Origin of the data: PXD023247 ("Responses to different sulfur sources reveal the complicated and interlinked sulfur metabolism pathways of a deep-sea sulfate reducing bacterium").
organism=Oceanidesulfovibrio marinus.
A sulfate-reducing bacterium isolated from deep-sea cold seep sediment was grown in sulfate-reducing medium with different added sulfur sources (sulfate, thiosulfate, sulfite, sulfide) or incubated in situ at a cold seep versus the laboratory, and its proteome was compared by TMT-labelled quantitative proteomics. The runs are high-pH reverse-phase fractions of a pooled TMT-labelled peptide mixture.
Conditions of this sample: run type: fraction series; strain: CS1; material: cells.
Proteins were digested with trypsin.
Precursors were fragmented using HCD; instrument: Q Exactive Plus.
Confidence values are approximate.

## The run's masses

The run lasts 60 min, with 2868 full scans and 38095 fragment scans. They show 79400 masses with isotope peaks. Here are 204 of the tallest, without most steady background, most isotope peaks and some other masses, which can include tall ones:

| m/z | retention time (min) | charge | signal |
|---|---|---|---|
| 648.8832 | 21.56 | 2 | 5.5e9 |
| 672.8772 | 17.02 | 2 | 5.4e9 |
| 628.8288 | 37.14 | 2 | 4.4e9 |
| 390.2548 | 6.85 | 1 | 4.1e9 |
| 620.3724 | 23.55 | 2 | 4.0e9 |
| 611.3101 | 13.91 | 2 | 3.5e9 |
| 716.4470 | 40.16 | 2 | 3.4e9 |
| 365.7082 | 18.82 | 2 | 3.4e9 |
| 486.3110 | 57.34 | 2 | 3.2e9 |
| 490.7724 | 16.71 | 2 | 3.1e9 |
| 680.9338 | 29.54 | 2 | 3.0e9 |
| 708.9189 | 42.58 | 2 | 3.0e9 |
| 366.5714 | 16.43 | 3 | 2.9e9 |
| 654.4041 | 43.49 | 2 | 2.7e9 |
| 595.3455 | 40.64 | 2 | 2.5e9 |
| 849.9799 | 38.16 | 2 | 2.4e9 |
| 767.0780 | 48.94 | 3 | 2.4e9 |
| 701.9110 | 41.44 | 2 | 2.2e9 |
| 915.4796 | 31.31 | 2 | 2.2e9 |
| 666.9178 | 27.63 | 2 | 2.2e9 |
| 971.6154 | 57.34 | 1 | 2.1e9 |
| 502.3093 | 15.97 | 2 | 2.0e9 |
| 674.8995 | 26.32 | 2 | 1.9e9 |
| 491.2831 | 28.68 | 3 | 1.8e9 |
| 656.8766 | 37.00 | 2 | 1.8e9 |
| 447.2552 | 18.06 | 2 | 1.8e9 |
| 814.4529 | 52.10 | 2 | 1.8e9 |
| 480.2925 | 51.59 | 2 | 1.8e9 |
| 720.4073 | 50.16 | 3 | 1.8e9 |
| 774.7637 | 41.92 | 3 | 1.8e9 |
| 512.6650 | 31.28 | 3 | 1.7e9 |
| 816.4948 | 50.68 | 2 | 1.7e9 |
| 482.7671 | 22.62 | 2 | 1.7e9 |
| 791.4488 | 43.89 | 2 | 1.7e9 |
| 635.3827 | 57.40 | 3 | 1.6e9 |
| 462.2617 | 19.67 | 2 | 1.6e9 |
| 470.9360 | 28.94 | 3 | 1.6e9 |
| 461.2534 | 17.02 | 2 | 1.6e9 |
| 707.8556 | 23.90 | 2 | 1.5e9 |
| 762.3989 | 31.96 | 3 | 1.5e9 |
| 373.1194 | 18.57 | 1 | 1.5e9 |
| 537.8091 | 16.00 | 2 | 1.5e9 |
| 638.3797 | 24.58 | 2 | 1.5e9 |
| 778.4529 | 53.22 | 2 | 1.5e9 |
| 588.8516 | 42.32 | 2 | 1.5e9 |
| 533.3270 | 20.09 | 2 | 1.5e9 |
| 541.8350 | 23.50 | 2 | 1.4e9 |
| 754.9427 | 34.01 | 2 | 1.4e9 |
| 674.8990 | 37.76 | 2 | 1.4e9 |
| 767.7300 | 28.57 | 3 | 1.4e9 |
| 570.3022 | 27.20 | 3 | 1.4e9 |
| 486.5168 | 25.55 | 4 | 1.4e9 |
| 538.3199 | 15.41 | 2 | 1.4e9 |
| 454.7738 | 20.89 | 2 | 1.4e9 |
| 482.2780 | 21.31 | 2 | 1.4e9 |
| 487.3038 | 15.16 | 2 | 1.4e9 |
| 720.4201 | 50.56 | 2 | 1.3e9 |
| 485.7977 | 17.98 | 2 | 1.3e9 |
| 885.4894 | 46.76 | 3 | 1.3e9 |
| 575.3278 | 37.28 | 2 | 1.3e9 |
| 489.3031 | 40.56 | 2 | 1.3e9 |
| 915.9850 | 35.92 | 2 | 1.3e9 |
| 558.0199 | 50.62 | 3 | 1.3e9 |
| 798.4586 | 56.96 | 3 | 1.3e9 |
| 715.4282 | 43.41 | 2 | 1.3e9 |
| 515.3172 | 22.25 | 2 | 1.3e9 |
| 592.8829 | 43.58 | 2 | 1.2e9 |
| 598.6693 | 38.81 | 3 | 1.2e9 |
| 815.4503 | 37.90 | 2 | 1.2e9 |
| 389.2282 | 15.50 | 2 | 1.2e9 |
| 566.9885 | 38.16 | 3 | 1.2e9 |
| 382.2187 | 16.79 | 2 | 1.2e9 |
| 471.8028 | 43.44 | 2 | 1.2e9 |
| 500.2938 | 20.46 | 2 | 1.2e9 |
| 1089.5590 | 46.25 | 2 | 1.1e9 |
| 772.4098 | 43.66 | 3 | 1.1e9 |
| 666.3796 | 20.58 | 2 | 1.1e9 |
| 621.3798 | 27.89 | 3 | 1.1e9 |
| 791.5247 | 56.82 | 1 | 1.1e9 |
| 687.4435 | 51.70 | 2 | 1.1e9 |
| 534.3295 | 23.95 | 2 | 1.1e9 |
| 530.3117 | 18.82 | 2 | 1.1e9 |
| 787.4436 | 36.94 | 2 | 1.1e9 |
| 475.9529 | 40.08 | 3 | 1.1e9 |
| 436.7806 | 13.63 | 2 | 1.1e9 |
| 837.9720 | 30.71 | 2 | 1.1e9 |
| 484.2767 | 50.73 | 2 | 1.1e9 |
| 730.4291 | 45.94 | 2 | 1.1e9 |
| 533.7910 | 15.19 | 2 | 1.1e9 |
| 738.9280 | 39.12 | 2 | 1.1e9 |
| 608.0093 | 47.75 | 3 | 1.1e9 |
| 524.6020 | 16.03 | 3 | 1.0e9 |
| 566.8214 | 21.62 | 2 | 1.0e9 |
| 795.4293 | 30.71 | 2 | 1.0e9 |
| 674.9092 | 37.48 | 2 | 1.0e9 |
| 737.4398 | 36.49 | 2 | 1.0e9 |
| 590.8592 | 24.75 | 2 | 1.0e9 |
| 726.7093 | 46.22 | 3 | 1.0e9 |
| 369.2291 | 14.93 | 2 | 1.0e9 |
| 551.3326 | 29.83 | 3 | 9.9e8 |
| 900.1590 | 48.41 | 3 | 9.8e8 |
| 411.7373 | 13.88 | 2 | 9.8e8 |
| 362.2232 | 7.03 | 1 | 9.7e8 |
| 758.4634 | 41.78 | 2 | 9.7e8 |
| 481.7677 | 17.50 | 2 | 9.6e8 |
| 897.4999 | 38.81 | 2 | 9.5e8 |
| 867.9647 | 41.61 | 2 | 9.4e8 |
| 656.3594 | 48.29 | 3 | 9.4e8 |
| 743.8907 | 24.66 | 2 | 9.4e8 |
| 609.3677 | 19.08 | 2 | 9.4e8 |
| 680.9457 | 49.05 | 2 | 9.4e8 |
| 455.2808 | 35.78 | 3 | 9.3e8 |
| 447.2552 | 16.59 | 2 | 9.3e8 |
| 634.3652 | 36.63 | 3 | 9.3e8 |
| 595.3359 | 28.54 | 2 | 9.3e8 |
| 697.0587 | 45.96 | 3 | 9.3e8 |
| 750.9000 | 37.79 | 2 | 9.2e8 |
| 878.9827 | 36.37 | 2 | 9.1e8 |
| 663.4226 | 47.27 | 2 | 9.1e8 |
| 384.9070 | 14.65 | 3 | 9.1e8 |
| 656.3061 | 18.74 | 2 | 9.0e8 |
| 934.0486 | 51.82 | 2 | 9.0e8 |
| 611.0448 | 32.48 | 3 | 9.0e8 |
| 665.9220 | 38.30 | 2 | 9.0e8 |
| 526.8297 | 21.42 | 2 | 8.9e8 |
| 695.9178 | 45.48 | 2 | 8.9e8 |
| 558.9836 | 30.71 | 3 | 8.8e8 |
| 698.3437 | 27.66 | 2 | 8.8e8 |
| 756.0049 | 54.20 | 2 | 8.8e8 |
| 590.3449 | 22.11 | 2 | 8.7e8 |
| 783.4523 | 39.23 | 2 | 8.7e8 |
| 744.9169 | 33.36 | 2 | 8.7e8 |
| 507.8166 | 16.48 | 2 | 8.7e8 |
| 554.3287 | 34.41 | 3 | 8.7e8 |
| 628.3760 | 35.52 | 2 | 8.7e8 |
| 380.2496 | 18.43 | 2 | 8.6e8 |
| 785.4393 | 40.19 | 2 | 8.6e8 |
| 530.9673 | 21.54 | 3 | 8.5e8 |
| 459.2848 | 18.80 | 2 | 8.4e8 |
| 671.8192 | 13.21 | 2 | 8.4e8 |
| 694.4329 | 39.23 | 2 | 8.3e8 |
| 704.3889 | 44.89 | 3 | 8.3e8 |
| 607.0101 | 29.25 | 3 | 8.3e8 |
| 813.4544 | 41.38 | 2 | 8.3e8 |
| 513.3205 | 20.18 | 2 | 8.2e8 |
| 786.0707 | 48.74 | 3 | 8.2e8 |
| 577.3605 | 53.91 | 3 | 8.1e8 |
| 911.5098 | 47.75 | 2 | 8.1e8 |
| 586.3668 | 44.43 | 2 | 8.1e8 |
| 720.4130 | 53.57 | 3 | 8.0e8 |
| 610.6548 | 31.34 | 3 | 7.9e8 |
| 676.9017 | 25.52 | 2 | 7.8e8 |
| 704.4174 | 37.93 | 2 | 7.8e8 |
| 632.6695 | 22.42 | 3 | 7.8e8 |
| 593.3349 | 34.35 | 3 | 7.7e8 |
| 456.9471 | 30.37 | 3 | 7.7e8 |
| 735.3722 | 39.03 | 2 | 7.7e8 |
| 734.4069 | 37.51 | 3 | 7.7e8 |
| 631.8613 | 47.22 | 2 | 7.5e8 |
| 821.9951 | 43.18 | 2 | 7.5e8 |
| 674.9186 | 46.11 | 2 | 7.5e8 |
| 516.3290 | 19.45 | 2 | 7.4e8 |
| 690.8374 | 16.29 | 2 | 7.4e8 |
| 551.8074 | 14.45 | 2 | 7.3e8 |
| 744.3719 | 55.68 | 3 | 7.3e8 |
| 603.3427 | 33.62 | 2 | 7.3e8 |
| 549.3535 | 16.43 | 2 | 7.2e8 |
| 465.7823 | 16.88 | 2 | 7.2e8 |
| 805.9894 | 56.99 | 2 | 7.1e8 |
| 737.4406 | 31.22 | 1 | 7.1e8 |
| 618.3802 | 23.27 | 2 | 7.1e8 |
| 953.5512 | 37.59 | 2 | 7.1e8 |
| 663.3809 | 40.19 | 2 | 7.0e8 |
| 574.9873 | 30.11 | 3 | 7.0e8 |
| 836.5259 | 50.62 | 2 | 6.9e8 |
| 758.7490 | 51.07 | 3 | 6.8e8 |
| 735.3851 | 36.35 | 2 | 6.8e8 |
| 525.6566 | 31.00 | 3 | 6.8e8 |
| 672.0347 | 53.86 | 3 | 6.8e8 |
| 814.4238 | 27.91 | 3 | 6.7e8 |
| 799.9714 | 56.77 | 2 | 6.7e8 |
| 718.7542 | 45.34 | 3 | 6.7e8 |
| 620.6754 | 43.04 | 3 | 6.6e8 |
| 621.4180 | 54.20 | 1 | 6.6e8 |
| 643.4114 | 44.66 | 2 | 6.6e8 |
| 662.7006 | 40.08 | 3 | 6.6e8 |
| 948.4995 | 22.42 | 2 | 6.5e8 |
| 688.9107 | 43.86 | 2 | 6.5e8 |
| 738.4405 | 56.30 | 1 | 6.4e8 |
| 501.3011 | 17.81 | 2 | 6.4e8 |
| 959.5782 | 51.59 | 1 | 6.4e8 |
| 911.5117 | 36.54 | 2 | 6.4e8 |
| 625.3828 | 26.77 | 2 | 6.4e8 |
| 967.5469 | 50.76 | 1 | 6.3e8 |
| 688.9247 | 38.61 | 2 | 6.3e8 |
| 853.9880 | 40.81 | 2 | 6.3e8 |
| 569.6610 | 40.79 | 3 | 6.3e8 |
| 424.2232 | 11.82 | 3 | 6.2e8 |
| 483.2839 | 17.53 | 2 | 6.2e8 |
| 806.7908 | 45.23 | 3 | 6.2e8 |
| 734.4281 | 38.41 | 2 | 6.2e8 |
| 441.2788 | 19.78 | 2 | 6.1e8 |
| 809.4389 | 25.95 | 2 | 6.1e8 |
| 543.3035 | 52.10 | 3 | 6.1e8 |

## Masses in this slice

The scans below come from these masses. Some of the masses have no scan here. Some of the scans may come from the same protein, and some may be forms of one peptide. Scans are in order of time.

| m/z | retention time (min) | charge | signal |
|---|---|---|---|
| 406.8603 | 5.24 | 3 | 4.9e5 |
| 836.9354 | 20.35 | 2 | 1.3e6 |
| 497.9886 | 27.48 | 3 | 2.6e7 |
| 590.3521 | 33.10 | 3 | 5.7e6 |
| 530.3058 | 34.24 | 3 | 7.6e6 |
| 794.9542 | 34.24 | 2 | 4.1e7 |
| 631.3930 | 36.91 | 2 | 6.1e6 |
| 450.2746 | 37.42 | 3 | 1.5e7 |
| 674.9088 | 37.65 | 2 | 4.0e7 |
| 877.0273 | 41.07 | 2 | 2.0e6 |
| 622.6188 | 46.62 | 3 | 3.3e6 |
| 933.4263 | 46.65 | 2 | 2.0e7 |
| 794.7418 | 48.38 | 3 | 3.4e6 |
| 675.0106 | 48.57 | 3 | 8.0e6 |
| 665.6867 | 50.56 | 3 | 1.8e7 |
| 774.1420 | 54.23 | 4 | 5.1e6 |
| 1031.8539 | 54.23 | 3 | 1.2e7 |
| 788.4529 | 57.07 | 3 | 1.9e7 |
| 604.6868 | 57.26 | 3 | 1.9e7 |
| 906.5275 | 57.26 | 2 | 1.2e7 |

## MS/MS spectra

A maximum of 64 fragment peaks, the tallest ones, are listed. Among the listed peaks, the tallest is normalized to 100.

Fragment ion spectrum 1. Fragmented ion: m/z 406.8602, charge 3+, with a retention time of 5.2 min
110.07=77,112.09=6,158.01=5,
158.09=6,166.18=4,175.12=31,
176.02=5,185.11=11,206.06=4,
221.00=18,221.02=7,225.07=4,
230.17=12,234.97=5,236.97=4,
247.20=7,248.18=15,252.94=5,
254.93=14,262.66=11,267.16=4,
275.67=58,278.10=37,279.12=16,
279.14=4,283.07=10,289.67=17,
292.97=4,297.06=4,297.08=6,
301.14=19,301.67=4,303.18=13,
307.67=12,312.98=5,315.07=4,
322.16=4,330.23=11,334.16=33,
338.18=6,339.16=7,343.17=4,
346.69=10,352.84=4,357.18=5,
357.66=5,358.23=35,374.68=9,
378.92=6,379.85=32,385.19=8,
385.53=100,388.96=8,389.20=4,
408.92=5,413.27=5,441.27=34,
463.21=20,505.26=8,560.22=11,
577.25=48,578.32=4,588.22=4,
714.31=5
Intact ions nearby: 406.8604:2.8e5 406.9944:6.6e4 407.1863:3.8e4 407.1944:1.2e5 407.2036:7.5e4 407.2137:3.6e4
Fragment assignments: y1 at 175.12, y2 at 303.18, y3 at 463.21, y4 at 577.25, y5 at 714.31, y5(2+) at 357.66, b1 at 358.23, b2 at 505.26, y1-17 at 158.09, y4-17 at 560.22, b2-64 at 441.27, b3-64 at 578.32, a1 at 330.23, p-64(3+) at 385.53, immonium H at 110.07, immonium R-17 at 112.09, tag ion at 230.17
Assignment: [TMT6plex]-QM[Oxidation]HNC[Carbamidomethyl]QR
Certainty: 0.99

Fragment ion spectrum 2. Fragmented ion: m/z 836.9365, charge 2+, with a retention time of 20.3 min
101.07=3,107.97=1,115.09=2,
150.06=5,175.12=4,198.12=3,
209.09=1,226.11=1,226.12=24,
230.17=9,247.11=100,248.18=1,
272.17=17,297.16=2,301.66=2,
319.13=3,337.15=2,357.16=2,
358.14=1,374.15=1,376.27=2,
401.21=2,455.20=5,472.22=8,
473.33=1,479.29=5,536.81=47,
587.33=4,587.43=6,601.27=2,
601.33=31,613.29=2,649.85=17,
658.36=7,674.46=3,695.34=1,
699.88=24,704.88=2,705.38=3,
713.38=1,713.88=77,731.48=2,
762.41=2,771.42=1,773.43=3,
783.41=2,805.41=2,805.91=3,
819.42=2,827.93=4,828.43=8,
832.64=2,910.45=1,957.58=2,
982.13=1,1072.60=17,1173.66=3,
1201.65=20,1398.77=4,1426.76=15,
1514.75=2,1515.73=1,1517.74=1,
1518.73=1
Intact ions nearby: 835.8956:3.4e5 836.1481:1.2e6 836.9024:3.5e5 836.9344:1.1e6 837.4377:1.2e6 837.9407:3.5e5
Fragment assignments: y1 at 150.06, y2 at 247.11, y4 at 472.22, b1 at 587.43, b2 at 674.46, b3 at 731.48, b5 at 957.58, b5(2+) at 479.29, b6 at 1072.60, b6(2+) at 536.81, b7 at 1201.65, b7(2+) at 601.33, b8(2+) at 649.85, b9 at 1426.76, b9(2+) at 713.88, b10(2+) at 762.41, y3-18 at 357.16, y3-17 at 358.14, y4-17 at 455.20, b9-18(2+) at 704.88, a7 at 1173.66, a9 at 1398.77, p-18(2+) at 827.93, p-17(2+) at 828.43, internal PQ-28 at 198.12, internal PQ at 226.12, immonium Q at 101.07, tag ion at 230.17
Assignment: [TMT6plex]-K[TMT6plex]SGPEDEPQPM
Certainty: 0.99

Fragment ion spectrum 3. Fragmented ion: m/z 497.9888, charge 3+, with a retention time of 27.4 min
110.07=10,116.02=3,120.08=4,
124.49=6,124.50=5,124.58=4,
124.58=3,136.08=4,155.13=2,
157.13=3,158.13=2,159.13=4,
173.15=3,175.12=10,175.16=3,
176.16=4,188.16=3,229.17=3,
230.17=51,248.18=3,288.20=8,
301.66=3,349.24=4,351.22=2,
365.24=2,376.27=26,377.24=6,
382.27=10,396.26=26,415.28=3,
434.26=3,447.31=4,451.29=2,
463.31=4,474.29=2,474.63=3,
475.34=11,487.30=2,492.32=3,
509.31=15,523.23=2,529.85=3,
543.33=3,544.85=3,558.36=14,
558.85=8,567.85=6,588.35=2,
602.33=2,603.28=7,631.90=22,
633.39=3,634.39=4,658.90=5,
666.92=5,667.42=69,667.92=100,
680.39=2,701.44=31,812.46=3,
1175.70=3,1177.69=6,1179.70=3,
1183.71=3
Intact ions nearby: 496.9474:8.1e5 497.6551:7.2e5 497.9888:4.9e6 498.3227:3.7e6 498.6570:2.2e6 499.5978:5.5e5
Fragment assignments: y1 at 376.27, y2 at 475.34, y4 at 701.44, y4(2+) at 351.22, y5(2+) at 529.85, y6(2+) at 558.36, b1 at 377.24, b2 at 434.26, b3(2+) at 396.26, b5(2+) at 509.31, b6(2+) at 558.85, a1 at 349.24, p-17(3+) at 492.32, immonium F at 120.08, tag ion at 230.17
Assignment: [TMT6plex]-FGK[TMT6plex]PEVK[TMT6plex]
Certainty: 0.98

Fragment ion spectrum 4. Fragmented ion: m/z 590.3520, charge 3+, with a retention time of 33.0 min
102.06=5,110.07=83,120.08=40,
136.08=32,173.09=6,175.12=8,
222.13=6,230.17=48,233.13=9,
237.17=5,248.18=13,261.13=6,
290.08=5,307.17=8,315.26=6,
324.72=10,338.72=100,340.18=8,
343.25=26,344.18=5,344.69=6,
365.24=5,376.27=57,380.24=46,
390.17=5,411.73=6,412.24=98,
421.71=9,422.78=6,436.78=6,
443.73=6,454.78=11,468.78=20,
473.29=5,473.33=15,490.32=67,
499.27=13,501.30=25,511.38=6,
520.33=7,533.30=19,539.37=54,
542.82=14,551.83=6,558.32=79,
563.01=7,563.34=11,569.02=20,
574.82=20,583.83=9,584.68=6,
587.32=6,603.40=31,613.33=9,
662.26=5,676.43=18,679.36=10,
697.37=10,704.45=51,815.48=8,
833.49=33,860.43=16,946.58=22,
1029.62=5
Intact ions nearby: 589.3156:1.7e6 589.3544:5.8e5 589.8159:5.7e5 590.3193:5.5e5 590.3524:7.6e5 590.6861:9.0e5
Fragment assignments: y1 at 376.27, y2 at 490.32, y3 at 603.40, y4 at 704.45, y5 at 833.49, y6 at 946.58, b1 at 343.25, b3 at 539.37, b4 at 676.43, b4(2+) at 338.72, b5(2+) at 412.24, b6(2+) at 468.78, b7(2+) at 533.30, b8(2+) at 583.83, y2-17 at 473.29, y5-18 at 815.48, y7-64 at 1029.62, b8-18(2+) at 574.82, a1 at 315.26, a3 at 511.38, p-64(3+) at 569.02, internal M[Oxidation]I-28 at 233.13, internal M[Oxidation]I at 261.13, internal M[Oxidation]IE at 390.17, immonium E at 102.06, immonium H at 110.07, tag ion at 230.17
Assignment: [TMT6plex]-IPVHM[Oxidation]IETINK[TMT6plex]
Certainty: 0.99

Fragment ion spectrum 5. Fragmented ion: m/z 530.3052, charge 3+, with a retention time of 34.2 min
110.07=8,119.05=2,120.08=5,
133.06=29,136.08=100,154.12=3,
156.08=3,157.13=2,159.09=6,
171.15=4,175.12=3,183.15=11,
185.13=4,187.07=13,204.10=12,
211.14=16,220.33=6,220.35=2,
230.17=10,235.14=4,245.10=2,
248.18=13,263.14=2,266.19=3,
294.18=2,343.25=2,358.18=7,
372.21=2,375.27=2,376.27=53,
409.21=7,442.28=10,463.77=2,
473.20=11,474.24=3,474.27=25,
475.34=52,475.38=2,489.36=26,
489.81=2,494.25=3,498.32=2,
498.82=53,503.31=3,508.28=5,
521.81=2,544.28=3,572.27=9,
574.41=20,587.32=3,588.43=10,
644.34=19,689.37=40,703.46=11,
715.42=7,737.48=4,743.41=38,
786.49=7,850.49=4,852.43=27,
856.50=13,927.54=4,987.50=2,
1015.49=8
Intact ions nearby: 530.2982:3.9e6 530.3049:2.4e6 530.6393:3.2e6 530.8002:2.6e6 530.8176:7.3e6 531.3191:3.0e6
Fragment assignments: y1 at 376.27, y2 at 475.34, y3 at 574.41, y4 at 737.48, y8(2+) at 587.32, b5 at 689.37, b6 at 852.43, b7 at 1015.49, a7 at 987.50, internal AD at 187.07, internal YV-28 at 235.14, internal YV at 263.14, immonium Y at 136.08, tag ion at 230.17
Assignment: [TMT6plex]-SVSADYYVVK[TMT6plex]
Certainty: 0.99

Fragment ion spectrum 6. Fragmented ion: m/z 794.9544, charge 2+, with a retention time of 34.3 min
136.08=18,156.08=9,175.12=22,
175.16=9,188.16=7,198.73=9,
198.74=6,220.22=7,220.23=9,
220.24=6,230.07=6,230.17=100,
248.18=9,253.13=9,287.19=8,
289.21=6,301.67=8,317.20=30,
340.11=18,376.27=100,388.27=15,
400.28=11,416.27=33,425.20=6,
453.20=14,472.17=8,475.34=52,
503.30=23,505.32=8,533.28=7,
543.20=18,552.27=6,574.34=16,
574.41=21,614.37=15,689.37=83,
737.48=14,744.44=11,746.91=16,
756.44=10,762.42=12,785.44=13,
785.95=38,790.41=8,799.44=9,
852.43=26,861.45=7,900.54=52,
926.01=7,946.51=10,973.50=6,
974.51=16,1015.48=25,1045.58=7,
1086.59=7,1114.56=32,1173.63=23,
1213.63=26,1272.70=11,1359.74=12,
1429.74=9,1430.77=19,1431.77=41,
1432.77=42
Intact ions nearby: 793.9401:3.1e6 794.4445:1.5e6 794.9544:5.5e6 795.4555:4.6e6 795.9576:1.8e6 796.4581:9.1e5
Same neutral mass as scan 5, at another charge and at about the same time. Recurring here: scan 5's b5, b6, y1, y2, y3 and y4.
Fragment assignments: y1 at 376.27, y2 at 475.34, y3 at 574.41, y4 at 737.48, y5 at 900.54, y7 at 1086.59, y8 at 1173.63, y9 at 1272.70, b1 at 317.20, b2 at 416.27, b3 at 503.30, b4 at 574.34, b5 at 689.37, b6 at 852.43, b8 at 1114.56, b9 at 1213.63, a1 at 289.21, a2 at 388.27, p-18(2+) at 785.95, immonium Y at 136.08, tag ion at 230.17
Assignment: [TMT6plex]-SVSADYYVVK[TMT6plex]
Certainty: 0.99

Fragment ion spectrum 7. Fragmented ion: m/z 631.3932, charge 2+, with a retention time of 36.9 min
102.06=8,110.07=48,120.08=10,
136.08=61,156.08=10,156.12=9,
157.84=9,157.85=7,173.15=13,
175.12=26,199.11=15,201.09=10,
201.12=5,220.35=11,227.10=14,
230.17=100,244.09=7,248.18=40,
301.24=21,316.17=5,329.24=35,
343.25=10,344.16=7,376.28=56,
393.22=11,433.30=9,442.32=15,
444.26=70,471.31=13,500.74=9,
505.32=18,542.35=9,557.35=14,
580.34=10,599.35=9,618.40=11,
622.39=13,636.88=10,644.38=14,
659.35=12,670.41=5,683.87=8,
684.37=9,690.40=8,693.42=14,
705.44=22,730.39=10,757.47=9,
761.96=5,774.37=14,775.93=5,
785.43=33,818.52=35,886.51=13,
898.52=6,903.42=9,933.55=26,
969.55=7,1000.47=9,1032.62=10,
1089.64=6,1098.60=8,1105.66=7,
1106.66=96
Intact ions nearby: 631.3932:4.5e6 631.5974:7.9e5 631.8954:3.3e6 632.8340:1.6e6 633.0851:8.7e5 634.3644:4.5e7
Fragment assignments: y1 at 376.28, y3 at 618.40, y4 at 705.44, y5 at 818.52, y6 at 933.55, b1 at 329.24, b2 at 444.26, b3 at 557.35, b4 at 644.38, b6 at 886.51, a1 at 301.24, p-18(2+) at 622.39, immonium E at 102.06, tag ion at 230.17
Assignment: [TMT6plex]-VDLSELK[TMT6plex]
Certainty: 0.60
Lower-ranked matches: [TMT6plex]-VDLSLEK[TMT6plex] 0.30

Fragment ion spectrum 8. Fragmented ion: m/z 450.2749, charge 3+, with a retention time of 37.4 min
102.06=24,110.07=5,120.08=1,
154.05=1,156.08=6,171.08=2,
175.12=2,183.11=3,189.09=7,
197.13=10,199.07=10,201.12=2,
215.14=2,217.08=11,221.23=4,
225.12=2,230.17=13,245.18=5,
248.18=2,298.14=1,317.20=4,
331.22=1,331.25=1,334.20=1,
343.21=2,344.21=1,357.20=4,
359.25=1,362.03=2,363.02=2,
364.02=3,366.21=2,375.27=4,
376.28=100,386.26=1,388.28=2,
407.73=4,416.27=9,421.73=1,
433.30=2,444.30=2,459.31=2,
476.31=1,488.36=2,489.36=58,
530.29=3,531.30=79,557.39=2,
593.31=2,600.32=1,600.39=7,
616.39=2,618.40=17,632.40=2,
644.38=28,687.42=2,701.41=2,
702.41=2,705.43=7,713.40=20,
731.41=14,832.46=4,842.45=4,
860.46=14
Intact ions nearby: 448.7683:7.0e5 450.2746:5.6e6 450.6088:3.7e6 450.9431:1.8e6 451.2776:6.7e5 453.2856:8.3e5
Fragment assignments: y1 at 376.28, y2 at 489.36, y2(2+) at 245.18, y3 at 618.40, y4 at 705.43, b1 at 317.20, b2 at 416.27, b3 at 531.30, b4 at 644.38, b5 at 731.41, b6 at 860.46, y1-17 at 359.25, y3-18 at 600.39, y4-18 at 687.42, y4-18(2+) at 344.21, b5-18 at 713.40, b6-18 at 842.45, a2 at 388.28, a4 at 616.39, a6 at 832.46, internal LS-18 at 183.11, internal SE-28 at 189.09, internal SE-18 at 199.07, internal LS at 201.12, internal SE at 217.08, immonium E at 102.06, tag ion at 230.17
Assignment: [TMT6plex]-SVDLSELK[TMT6plex]
Certainty: 0.99

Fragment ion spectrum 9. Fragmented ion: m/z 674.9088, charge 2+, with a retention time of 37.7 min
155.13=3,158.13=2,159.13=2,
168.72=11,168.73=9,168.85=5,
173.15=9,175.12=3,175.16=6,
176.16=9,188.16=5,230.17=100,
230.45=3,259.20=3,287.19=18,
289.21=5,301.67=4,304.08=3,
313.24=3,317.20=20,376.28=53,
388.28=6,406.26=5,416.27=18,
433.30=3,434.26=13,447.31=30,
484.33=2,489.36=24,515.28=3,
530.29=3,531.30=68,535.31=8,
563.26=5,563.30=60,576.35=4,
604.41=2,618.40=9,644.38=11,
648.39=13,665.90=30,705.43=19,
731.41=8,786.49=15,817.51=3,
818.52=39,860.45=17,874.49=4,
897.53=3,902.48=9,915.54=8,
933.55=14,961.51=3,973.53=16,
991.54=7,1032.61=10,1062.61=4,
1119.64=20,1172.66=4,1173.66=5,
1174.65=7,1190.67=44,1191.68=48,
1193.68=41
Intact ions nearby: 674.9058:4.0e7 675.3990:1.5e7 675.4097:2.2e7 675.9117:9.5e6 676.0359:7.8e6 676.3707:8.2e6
The same neutral mass as scan 8, in a different charge state and at about the same time. Recurring here: that scan's b3, b4, b5, b6, y1, y2, y3 and y4.
Fragment assignments: y1 at 376.28, y2 at 489.36, y3 at 618.40, y4 at 705.43, y5 at 818.52, y6 at 933.55, y7 at 1032.61, b1 at 317.20, b2 at 416.27, b3 at 531.30, b4 at 644.38, b5 at 731.41, b6 at 860.45, y6-18 at 915.54, a1 at 289.21, a2 at 388.28, p-18(2+) at 665.90, tag ion at 230.17
Assignment: [TMT6plex]-SVDLSELK[TMT6plex]
Certainty: 0.99

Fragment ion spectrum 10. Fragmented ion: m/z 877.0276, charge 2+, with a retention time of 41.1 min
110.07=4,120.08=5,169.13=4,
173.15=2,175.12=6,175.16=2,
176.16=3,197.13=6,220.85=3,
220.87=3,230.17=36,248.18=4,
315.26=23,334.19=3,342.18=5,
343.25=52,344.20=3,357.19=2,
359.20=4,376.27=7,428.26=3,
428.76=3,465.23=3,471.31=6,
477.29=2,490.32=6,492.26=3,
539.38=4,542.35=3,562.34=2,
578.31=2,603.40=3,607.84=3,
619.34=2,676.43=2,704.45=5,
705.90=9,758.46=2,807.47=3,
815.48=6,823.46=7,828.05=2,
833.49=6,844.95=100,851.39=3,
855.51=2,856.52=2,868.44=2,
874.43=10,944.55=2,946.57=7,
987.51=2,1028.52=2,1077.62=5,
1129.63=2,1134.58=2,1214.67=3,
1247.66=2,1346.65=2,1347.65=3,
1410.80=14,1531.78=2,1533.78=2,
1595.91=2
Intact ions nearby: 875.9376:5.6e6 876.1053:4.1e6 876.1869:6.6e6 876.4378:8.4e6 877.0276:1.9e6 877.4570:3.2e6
Relative to scan 4, this peptide measures about 15.99 Da lighter. Recurring here: that scan's b3, b4, y1, y2, y3, y4, y5 and y6.
Fragment assignments: y1 at 376.27, y2 at 490.32, y3 at 603.40, y4 at 704.45, y5 at 833.49, y6 at 946.57, y7 at 1077.62, y8 at 1214.67, y8(2+) at 607.84, y10 at 1410.80, y10(2+) at 705.90, b1 at 343.25, b3 at 539.38, b4 at 676.43, b5 at 807.47, y5-18 at 815.48, a1 at 315.26, internal PVH at 334.19, internal PVHM at 465.23, internal PVHMI at 578.31, immonium H at 110.07, tag ion at 230.17
Assignment: [TMT6plex]-IPVHMIETINK[TMT6plex]
Certainty: 0.99

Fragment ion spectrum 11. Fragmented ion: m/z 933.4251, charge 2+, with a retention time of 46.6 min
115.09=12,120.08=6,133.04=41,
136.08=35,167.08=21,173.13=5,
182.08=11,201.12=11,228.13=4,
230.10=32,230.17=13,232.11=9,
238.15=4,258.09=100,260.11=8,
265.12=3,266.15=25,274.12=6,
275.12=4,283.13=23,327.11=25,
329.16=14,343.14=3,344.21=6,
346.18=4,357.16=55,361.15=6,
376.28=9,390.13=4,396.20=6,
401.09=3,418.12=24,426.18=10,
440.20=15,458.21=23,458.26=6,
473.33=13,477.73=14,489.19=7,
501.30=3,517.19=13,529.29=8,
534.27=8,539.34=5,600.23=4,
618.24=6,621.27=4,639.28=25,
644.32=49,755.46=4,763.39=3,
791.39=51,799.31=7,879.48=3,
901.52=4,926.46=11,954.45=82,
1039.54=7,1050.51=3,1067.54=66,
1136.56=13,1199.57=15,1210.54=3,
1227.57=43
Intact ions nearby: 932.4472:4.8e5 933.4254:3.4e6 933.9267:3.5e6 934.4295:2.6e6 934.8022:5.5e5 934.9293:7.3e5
Fragment assignments: y1 at 182.08, y2 at 283.13, y5 at 639.28, y6 at 799.31, b1 at 344.21, b2 at 458.26, b3 at 529.29, b4 at 644.32, b5 at 791.39, b6 at 954.45, b7 at 1067.54, b8 at 1227.57, y2-18 at 265.12, y5-18 at 621.27, b7-17 at 1050.51, b8-17 at 1210.54, a3 at 501.30, a5 at 763.39, a6 at 926.46, a7 at 1039.54, a8 at 1199.57, internal VT-28 at 173.13, internal VT at 201.12, internal C[Carbamidomethyl]P-28 at 230.10, internal C[Carbamidomethyl]V-28 at 232.11, internal C[Carbamidomethyl]P at 258.09, internal C[Carbamidomethyl]V at 260.11, internal IC[Carbamidomethyl] at 274.12, internal C[Carbamidomethyl]VT-18 at 343.14, internal PC[Carbamidomethyl]V at 357.16, internal C[Carbamidomethyl]VT at 361.15, internal C[Carbamidomethyl]PC[Carbamidomethyl] at 418.12, internal PC[Carbamidomethyl]VT at 458.21, internal C[Carbamidomethyl]PC[Carbamidomethyl]V at 517.19, immonium F at 120.08, immonium C(cam) at 133.04, immonium Y at 136.08, tag ion at 230.17
Assignment: [TMT6plex]-NNADFYIC[Carbamidomethyl]PC[Carbamidomethyl]VTY
Certainty: 0.99

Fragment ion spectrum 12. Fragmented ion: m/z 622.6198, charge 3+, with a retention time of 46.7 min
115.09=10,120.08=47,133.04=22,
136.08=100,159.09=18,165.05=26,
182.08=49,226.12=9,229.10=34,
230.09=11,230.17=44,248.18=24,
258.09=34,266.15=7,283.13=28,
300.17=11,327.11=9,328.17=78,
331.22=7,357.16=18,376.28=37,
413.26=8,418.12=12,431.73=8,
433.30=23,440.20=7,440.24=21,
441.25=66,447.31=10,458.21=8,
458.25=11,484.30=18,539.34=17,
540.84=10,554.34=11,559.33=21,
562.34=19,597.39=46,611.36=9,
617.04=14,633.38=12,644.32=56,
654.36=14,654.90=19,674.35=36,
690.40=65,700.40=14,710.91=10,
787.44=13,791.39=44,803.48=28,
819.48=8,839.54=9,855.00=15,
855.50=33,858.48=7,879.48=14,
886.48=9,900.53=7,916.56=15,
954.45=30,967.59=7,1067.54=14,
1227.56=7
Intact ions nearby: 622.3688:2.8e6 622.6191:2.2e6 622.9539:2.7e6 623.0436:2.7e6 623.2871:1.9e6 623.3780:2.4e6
Same neutral mass as scan 11, in a different charge state and at about the same time. Shared peaks include scan 11's b2, b4, b5, b6, b7, b8, y1 and y2.
Fragment assignments: y1 at 182.08, y2 at 283.13, b2 at 458.25, b4 at 644.32, b5 at 791.39, b6 at 954.45, b7 at 1067.54, b8 at 1227.56, b2-18 at 440.24, internal PC[Carbamidomethyl]V at 357.16, internal C[Carbamidomethyl]PC[Carbamidomethyl] at 418.12, internal PC[Carbamidomethyl]VT at 458.21, immonium F at 120.08, immonium C(cam) at 133.04, immonium Y at 136.08, tag ion at 230.17
Assignment: [TMT6plex]-NNADFYIC[Carbamidomethyl]PC[Carbamidomethyl]VTY
Certainty: 0.99

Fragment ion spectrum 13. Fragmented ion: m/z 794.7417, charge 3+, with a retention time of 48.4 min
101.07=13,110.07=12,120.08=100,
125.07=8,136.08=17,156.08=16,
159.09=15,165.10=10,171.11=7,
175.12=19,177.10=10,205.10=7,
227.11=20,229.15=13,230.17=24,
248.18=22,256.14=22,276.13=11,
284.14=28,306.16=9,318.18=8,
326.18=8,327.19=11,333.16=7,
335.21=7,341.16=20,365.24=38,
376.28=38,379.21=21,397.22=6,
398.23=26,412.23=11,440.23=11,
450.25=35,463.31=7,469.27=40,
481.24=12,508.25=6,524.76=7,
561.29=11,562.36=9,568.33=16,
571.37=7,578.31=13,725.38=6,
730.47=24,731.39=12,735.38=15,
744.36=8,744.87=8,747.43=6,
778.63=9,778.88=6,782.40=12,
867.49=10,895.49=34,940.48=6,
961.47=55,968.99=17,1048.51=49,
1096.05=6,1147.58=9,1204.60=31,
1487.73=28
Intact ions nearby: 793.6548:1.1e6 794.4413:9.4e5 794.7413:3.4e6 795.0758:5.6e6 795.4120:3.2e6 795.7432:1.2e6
Fragment assignments: y1 at 175.12, y3 at 379.21, y4 at 508.25, y6 at 735.38, y8 at 961.47, y8(2+) at 481.24, y9 at 1048.51, y9(2+) at 524.76, y10 at 1147.58, y11 at 1204.60, y13 at 1487.73, y13(2+) at 744.36, b6 at 895.49, a6 at 867.49, internal GFQ at 333.16, internal PWG at 341.16, internal PWGV at 440.23, immonium Q at 101.07, immonium F at 120.08, immonium Y at 136.08, immonium W at 159.09, tag ion at 230.17, y13(2+) iso1 at 744.87
Assignment: [TMT6plex]-LGFQGYPWGVSPENLEGFR
Certainty: 0.99

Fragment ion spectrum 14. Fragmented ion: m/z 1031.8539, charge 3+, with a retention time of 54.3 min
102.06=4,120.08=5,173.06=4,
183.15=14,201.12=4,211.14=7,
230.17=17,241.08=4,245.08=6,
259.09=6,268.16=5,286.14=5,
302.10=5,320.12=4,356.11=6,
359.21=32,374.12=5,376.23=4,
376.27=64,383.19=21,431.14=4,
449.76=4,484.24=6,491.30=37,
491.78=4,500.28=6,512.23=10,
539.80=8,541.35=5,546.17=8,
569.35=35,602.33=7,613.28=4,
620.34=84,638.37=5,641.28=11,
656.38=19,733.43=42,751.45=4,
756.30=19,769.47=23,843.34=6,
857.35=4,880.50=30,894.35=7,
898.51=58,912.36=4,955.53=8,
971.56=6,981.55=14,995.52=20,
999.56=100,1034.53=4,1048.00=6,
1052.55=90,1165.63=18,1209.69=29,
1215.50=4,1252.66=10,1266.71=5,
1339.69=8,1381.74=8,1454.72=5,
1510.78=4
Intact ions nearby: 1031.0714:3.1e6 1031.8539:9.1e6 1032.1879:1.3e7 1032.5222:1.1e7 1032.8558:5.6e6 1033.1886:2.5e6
Fragment assignments: y1 at 376.27, y2 at 491.30, y3 at 620.34, y4 at 733.43, y5 at 880.50, y6 at 995.52, y7 at 1052.55, y8 at 1165.63, y9 at 1252.66, y10 at 1339.69, y11 at 1454.72, y17(2+) at 1048.00, b1 at 359.21, b3 at 569.35, b4 at 656.38, b5 at 769.47, b6 at 898.51, b7 at 999.56, b9 at 1209.69, b10 at 1266.71, b11 at 1381.74, b12 at 1510.78, y3-18 at 602.33, y7-18 at 1034.53, b4-18 at 638.37, b5-18 at 751.45, b7-18 at 981.55, a3 at 541.35, a7 at 971.56, internal GD at 173.06, internal PI-28 at 183.15, internal IS at 201.12, internal PI at 211.14, internal EE-18 at 241.08, internal DE at 245.08, internal EE at 259.09, internal PIG at 268.16, internal IGD at 286.14, internal GDE at 302.10, internal GDF at 320.12, internal DEE-18 at 356.11, internal DEE at 374.12, internal PIGD at 383.19, internal GDEE at 431.14, internal PIGDE at 512.23, internal PIGDEE at 641.28, immonium E at 102.06, immonium F at 120.08, tag ion at 230.17
Assignment: [TMT6plex]-EPISLETPIGDEEDSSLGDFIEDK[TMT6plex]
Certainty: 0.99

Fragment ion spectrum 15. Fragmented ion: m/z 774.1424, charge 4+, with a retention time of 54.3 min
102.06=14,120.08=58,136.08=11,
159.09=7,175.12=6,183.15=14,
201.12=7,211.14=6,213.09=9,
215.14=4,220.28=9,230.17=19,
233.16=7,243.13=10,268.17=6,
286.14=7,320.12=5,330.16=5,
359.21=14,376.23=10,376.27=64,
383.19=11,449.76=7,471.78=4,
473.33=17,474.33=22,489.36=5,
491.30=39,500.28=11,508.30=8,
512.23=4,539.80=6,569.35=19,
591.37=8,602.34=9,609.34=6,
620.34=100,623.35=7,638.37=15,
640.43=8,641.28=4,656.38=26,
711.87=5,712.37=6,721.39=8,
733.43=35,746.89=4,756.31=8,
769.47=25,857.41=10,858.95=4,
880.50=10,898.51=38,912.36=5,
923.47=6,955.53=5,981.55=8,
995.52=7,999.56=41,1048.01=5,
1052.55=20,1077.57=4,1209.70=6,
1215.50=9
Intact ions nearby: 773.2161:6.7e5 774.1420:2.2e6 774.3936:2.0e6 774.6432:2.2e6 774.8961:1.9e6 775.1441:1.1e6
The same neutral mass as scan 14, at another charge and at about the same time. The peaks in common include scan 14's y1, y2, y3, y4, y5, y6, y7 and y17(2+).
Fragment assignments: y1 at 376.27, y2 at 491.30, y3 at 620.34, y4 at 733.43, y5 at 880.50, y6 at 995.52, y7 at 1052.55, y17(2+) at 1048.01, b1 at 359.21, b3 at 569.35, b4 at 656.38, b5 at 769.47, b6 at 898.51, b7 at 999.56, b9 at 1209.70, y3-18 at 602.34, b4-18 at 638.37, b7-18 at 981.55, internal PI-28 at 183.15, internal IS at 201.12, internal PI at 211.14, internal LE-28 at 215.14, internal LE at 243.13, internal PIG at 268.17, internal IGD at 286.14, internal GDF at 320.12, internal SLE at 330.16, internal PIGD at 383.19, internal PIGDE at 512.23, internal PIGDEE at 641.28, immonium E at 102.06, immonium F at 120.08, tag ion at 230.17
Assignment: [TMT6plex]-EPISLETPIGDEEDSSLGDFIEDK[TMT6plex]
Certainty: 0.99

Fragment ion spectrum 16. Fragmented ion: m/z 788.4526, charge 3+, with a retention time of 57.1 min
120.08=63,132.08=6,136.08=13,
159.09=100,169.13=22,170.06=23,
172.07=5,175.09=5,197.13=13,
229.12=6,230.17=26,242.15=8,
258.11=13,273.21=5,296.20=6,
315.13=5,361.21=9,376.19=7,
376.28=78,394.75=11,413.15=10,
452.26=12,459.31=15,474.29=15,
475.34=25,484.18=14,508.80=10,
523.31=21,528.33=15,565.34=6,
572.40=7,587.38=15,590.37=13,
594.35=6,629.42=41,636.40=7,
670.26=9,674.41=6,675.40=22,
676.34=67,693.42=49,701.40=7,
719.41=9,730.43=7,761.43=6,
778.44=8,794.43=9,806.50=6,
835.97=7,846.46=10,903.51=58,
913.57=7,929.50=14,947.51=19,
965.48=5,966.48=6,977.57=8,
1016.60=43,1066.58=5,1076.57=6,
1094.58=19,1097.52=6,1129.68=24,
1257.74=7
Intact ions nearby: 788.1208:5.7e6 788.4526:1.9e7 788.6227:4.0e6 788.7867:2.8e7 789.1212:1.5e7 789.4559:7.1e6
Fragment assignments: y1 at 376.28, y2 at 523.31, y3 at 636.40, y4 at 693.42, y5 at 806.50, y7 at 977.57, b3 at 528.33, b4 at 675.40, b6 at 903.51, b7 at 1016.60, b8 at 1129.68, b9 at 1257.74, y2-64 at 459.31, y3-64 at 572.40, y4-64 at 629.42, y6-17(2+) at 452.26, y7-64 at 913.57, y13-18(2+) at 835.97, internal QEG at 315.13, internal FLD at 376.19, immonium F at 120.08, tag ion at 230.17
Assignment: [TMT6plex]-GLQFLDLIQEGNIGLM[Oxidation]K[TMT6plex]
Certainty: 0.99

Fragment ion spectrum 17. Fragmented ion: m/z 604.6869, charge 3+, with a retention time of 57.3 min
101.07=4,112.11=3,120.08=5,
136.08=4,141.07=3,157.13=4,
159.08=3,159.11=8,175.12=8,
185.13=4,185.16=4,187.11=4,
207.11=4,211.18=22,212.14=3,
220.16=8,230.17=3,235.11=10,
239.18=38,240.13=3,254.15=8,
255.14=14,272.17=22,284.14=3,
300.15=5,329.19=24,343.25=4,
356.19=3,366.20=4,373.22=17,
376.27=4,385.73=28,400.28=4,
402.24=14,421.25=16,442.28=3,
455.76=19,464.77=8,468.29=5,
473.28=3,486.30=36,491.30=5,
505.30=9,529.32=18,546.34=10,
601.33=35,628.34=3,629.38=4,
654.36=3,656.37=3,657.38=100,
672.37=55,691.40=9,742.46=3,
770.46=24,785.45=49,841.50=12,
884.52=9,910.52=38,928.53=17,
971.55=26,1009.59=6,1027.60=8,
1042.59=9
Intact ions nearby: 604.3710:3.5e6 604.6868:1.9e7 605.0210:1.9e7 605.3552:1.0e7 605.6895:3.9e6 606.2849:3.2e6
Fragment assignments: y1 at 175.12, y2 at 272.17, y3 at 373.22, y4 at 486.30, y5 at 601.33, y6 at 672.37, y7 at 785.45, y8 at 884.52, y9 at 971.55, y10 at 1042.59, b1 at 343.25, b2 at 400.28, b3 at 529.32, b4 at 657.38, b5 at 770.46, b6 at 841.50, b7 at 928.53, b8 at 1027.60, y2-17 at 255.14, y3-17 at 356.19, y4-18 at 468.29, y6-18 at 654.36, b7-18 at 910.52, b8-18 at 1009.59, a4 at 629.38, a5 at 742.46, internal AS-18 at 141.07, internal IA-28 at 157.13, internal AS at 159.08, internal SV-28 at 159.11, internal IA at 185.13, internal SV at 187.11, internal LAD at 300.15, immonium Q at 101.07, tag ion at 230.17
Assignment: [TMT6plex]-LGEQIASVLADLTPR
Certainty: 0.99

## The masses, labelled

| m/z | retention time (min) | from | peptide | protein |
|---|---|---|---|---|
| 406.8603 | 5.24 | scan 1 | [TMT6plex]-QM[Oxidation]HNC[Carbamidomethyl]QR | sigA |
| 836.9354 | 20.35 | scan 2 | [TMT6plex]-K[TMT6plex]SGPEDEPQPM | Uncharacterized protein (A0A6P1ZIC1) |
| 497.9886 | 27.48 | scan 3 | [TMT6plex]-FGK[TMT6plex]PEVK[TMT6plex] | Uncharacterized protein (A0A6P1ZIC1) |
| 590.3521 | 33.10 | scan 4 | [TMT6plex]-IPVHM[Oxidation]IETINK[TMT6plex] | sigA |
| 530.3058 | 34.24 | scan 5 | [TMT6plex]-SVSADYYVVK[TMT6plex] | Response regulator (A0A6P1ZEZ2) |
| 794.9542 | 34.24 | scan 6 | [TMT6plex]-SVSADYYVVK[TMT6plex] | Response regulator (A0A6P1ZEZ2) |
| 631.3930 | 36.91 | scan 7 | [TMT6plex]-VDLSELK[TMT6plex] (uncertain) | Response regulator (A0A6P1ZEZ2), if the peptide is right |
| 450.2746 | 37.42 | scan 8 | [TMT6plex]-SVDLSELK[TMT6plex] | Response regulator (A0A6P1ZEZ2) |
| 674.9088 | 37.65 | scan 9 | [TMT6plex]-SVDLSELK[TMT6plex] | Response regulator (A0A6P1ZEZ2) |
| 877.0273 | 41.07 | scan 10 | [TMT6plex]-IPVHMIETINK[TMT6plex] | sigA |
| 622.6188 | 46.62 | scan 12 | [TMT6plex]-NNADFYIC[Carbamidomethyl]PC[Carbamidomethyl]VTY | Uncharacterized protein (A0A6P1ZIC1) |
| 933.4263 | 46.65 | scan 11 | [TMT6plex]-NNADFYIC[Carbamidomethyl]PC[Carbamidomethyl]VTY | Uncharacterized protein (A0A6P1ZIC1) |
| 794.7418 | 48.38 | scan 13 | [TMT6plex]-LGFQGYPWGVSPENLEGFR | Uncharacterized protein (A0A6P1ZIC1) |
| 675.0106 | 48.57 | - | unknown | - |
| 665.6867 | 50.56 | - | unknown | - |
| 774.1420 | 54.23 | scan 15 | [TMT6plex]-EPISLETPIGDEEDSSLGDFIEDK[TMT6plex] | sigA |
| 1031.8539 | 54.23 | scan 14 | [TMT6plex]-EPISLETPIGDEEDSSLGDFIEDK[TMT6plex] | sigA |
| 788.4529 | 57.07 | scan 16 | [TMT6plex]-GLQFLDLIQEGNIGLM[Oxidation]K[TMT6plex] | sigA |
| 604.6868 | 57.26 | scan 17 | [TMT6plex]-LGEQIASVLADLTPR | sigA |
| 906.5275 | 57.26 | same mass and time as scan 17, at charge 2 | [TMT6plex]-LGEQIASVLADLTPR | sigA |

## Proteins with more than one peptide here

- Scans 1, 4, 10, 14, 15, 16 and 17: 5 peptides of RNA polymerase sigma factor SigA (sigA, A0A6P1ZME2). These scans cover residues 256-262, 374-390, 428-438, 479-502 and 516-530 of its 589 residues.
- Scans 2, 3, 11, 12 and 13: 4 peptides of Uncharacterized protein (DQK91_12080, A0A6P1ZIC1). These scans cover residues 38-56, 62-74, 117-123 and 171-181 of its 200 residues.
- Scans 5, 6, 8 and 9: 2 peptides of Response regulator (DQK91_20155, A0A6P1ZEZ2). These scans cover residues 95-112 of its 125 residues. Scan 7 may belong here too.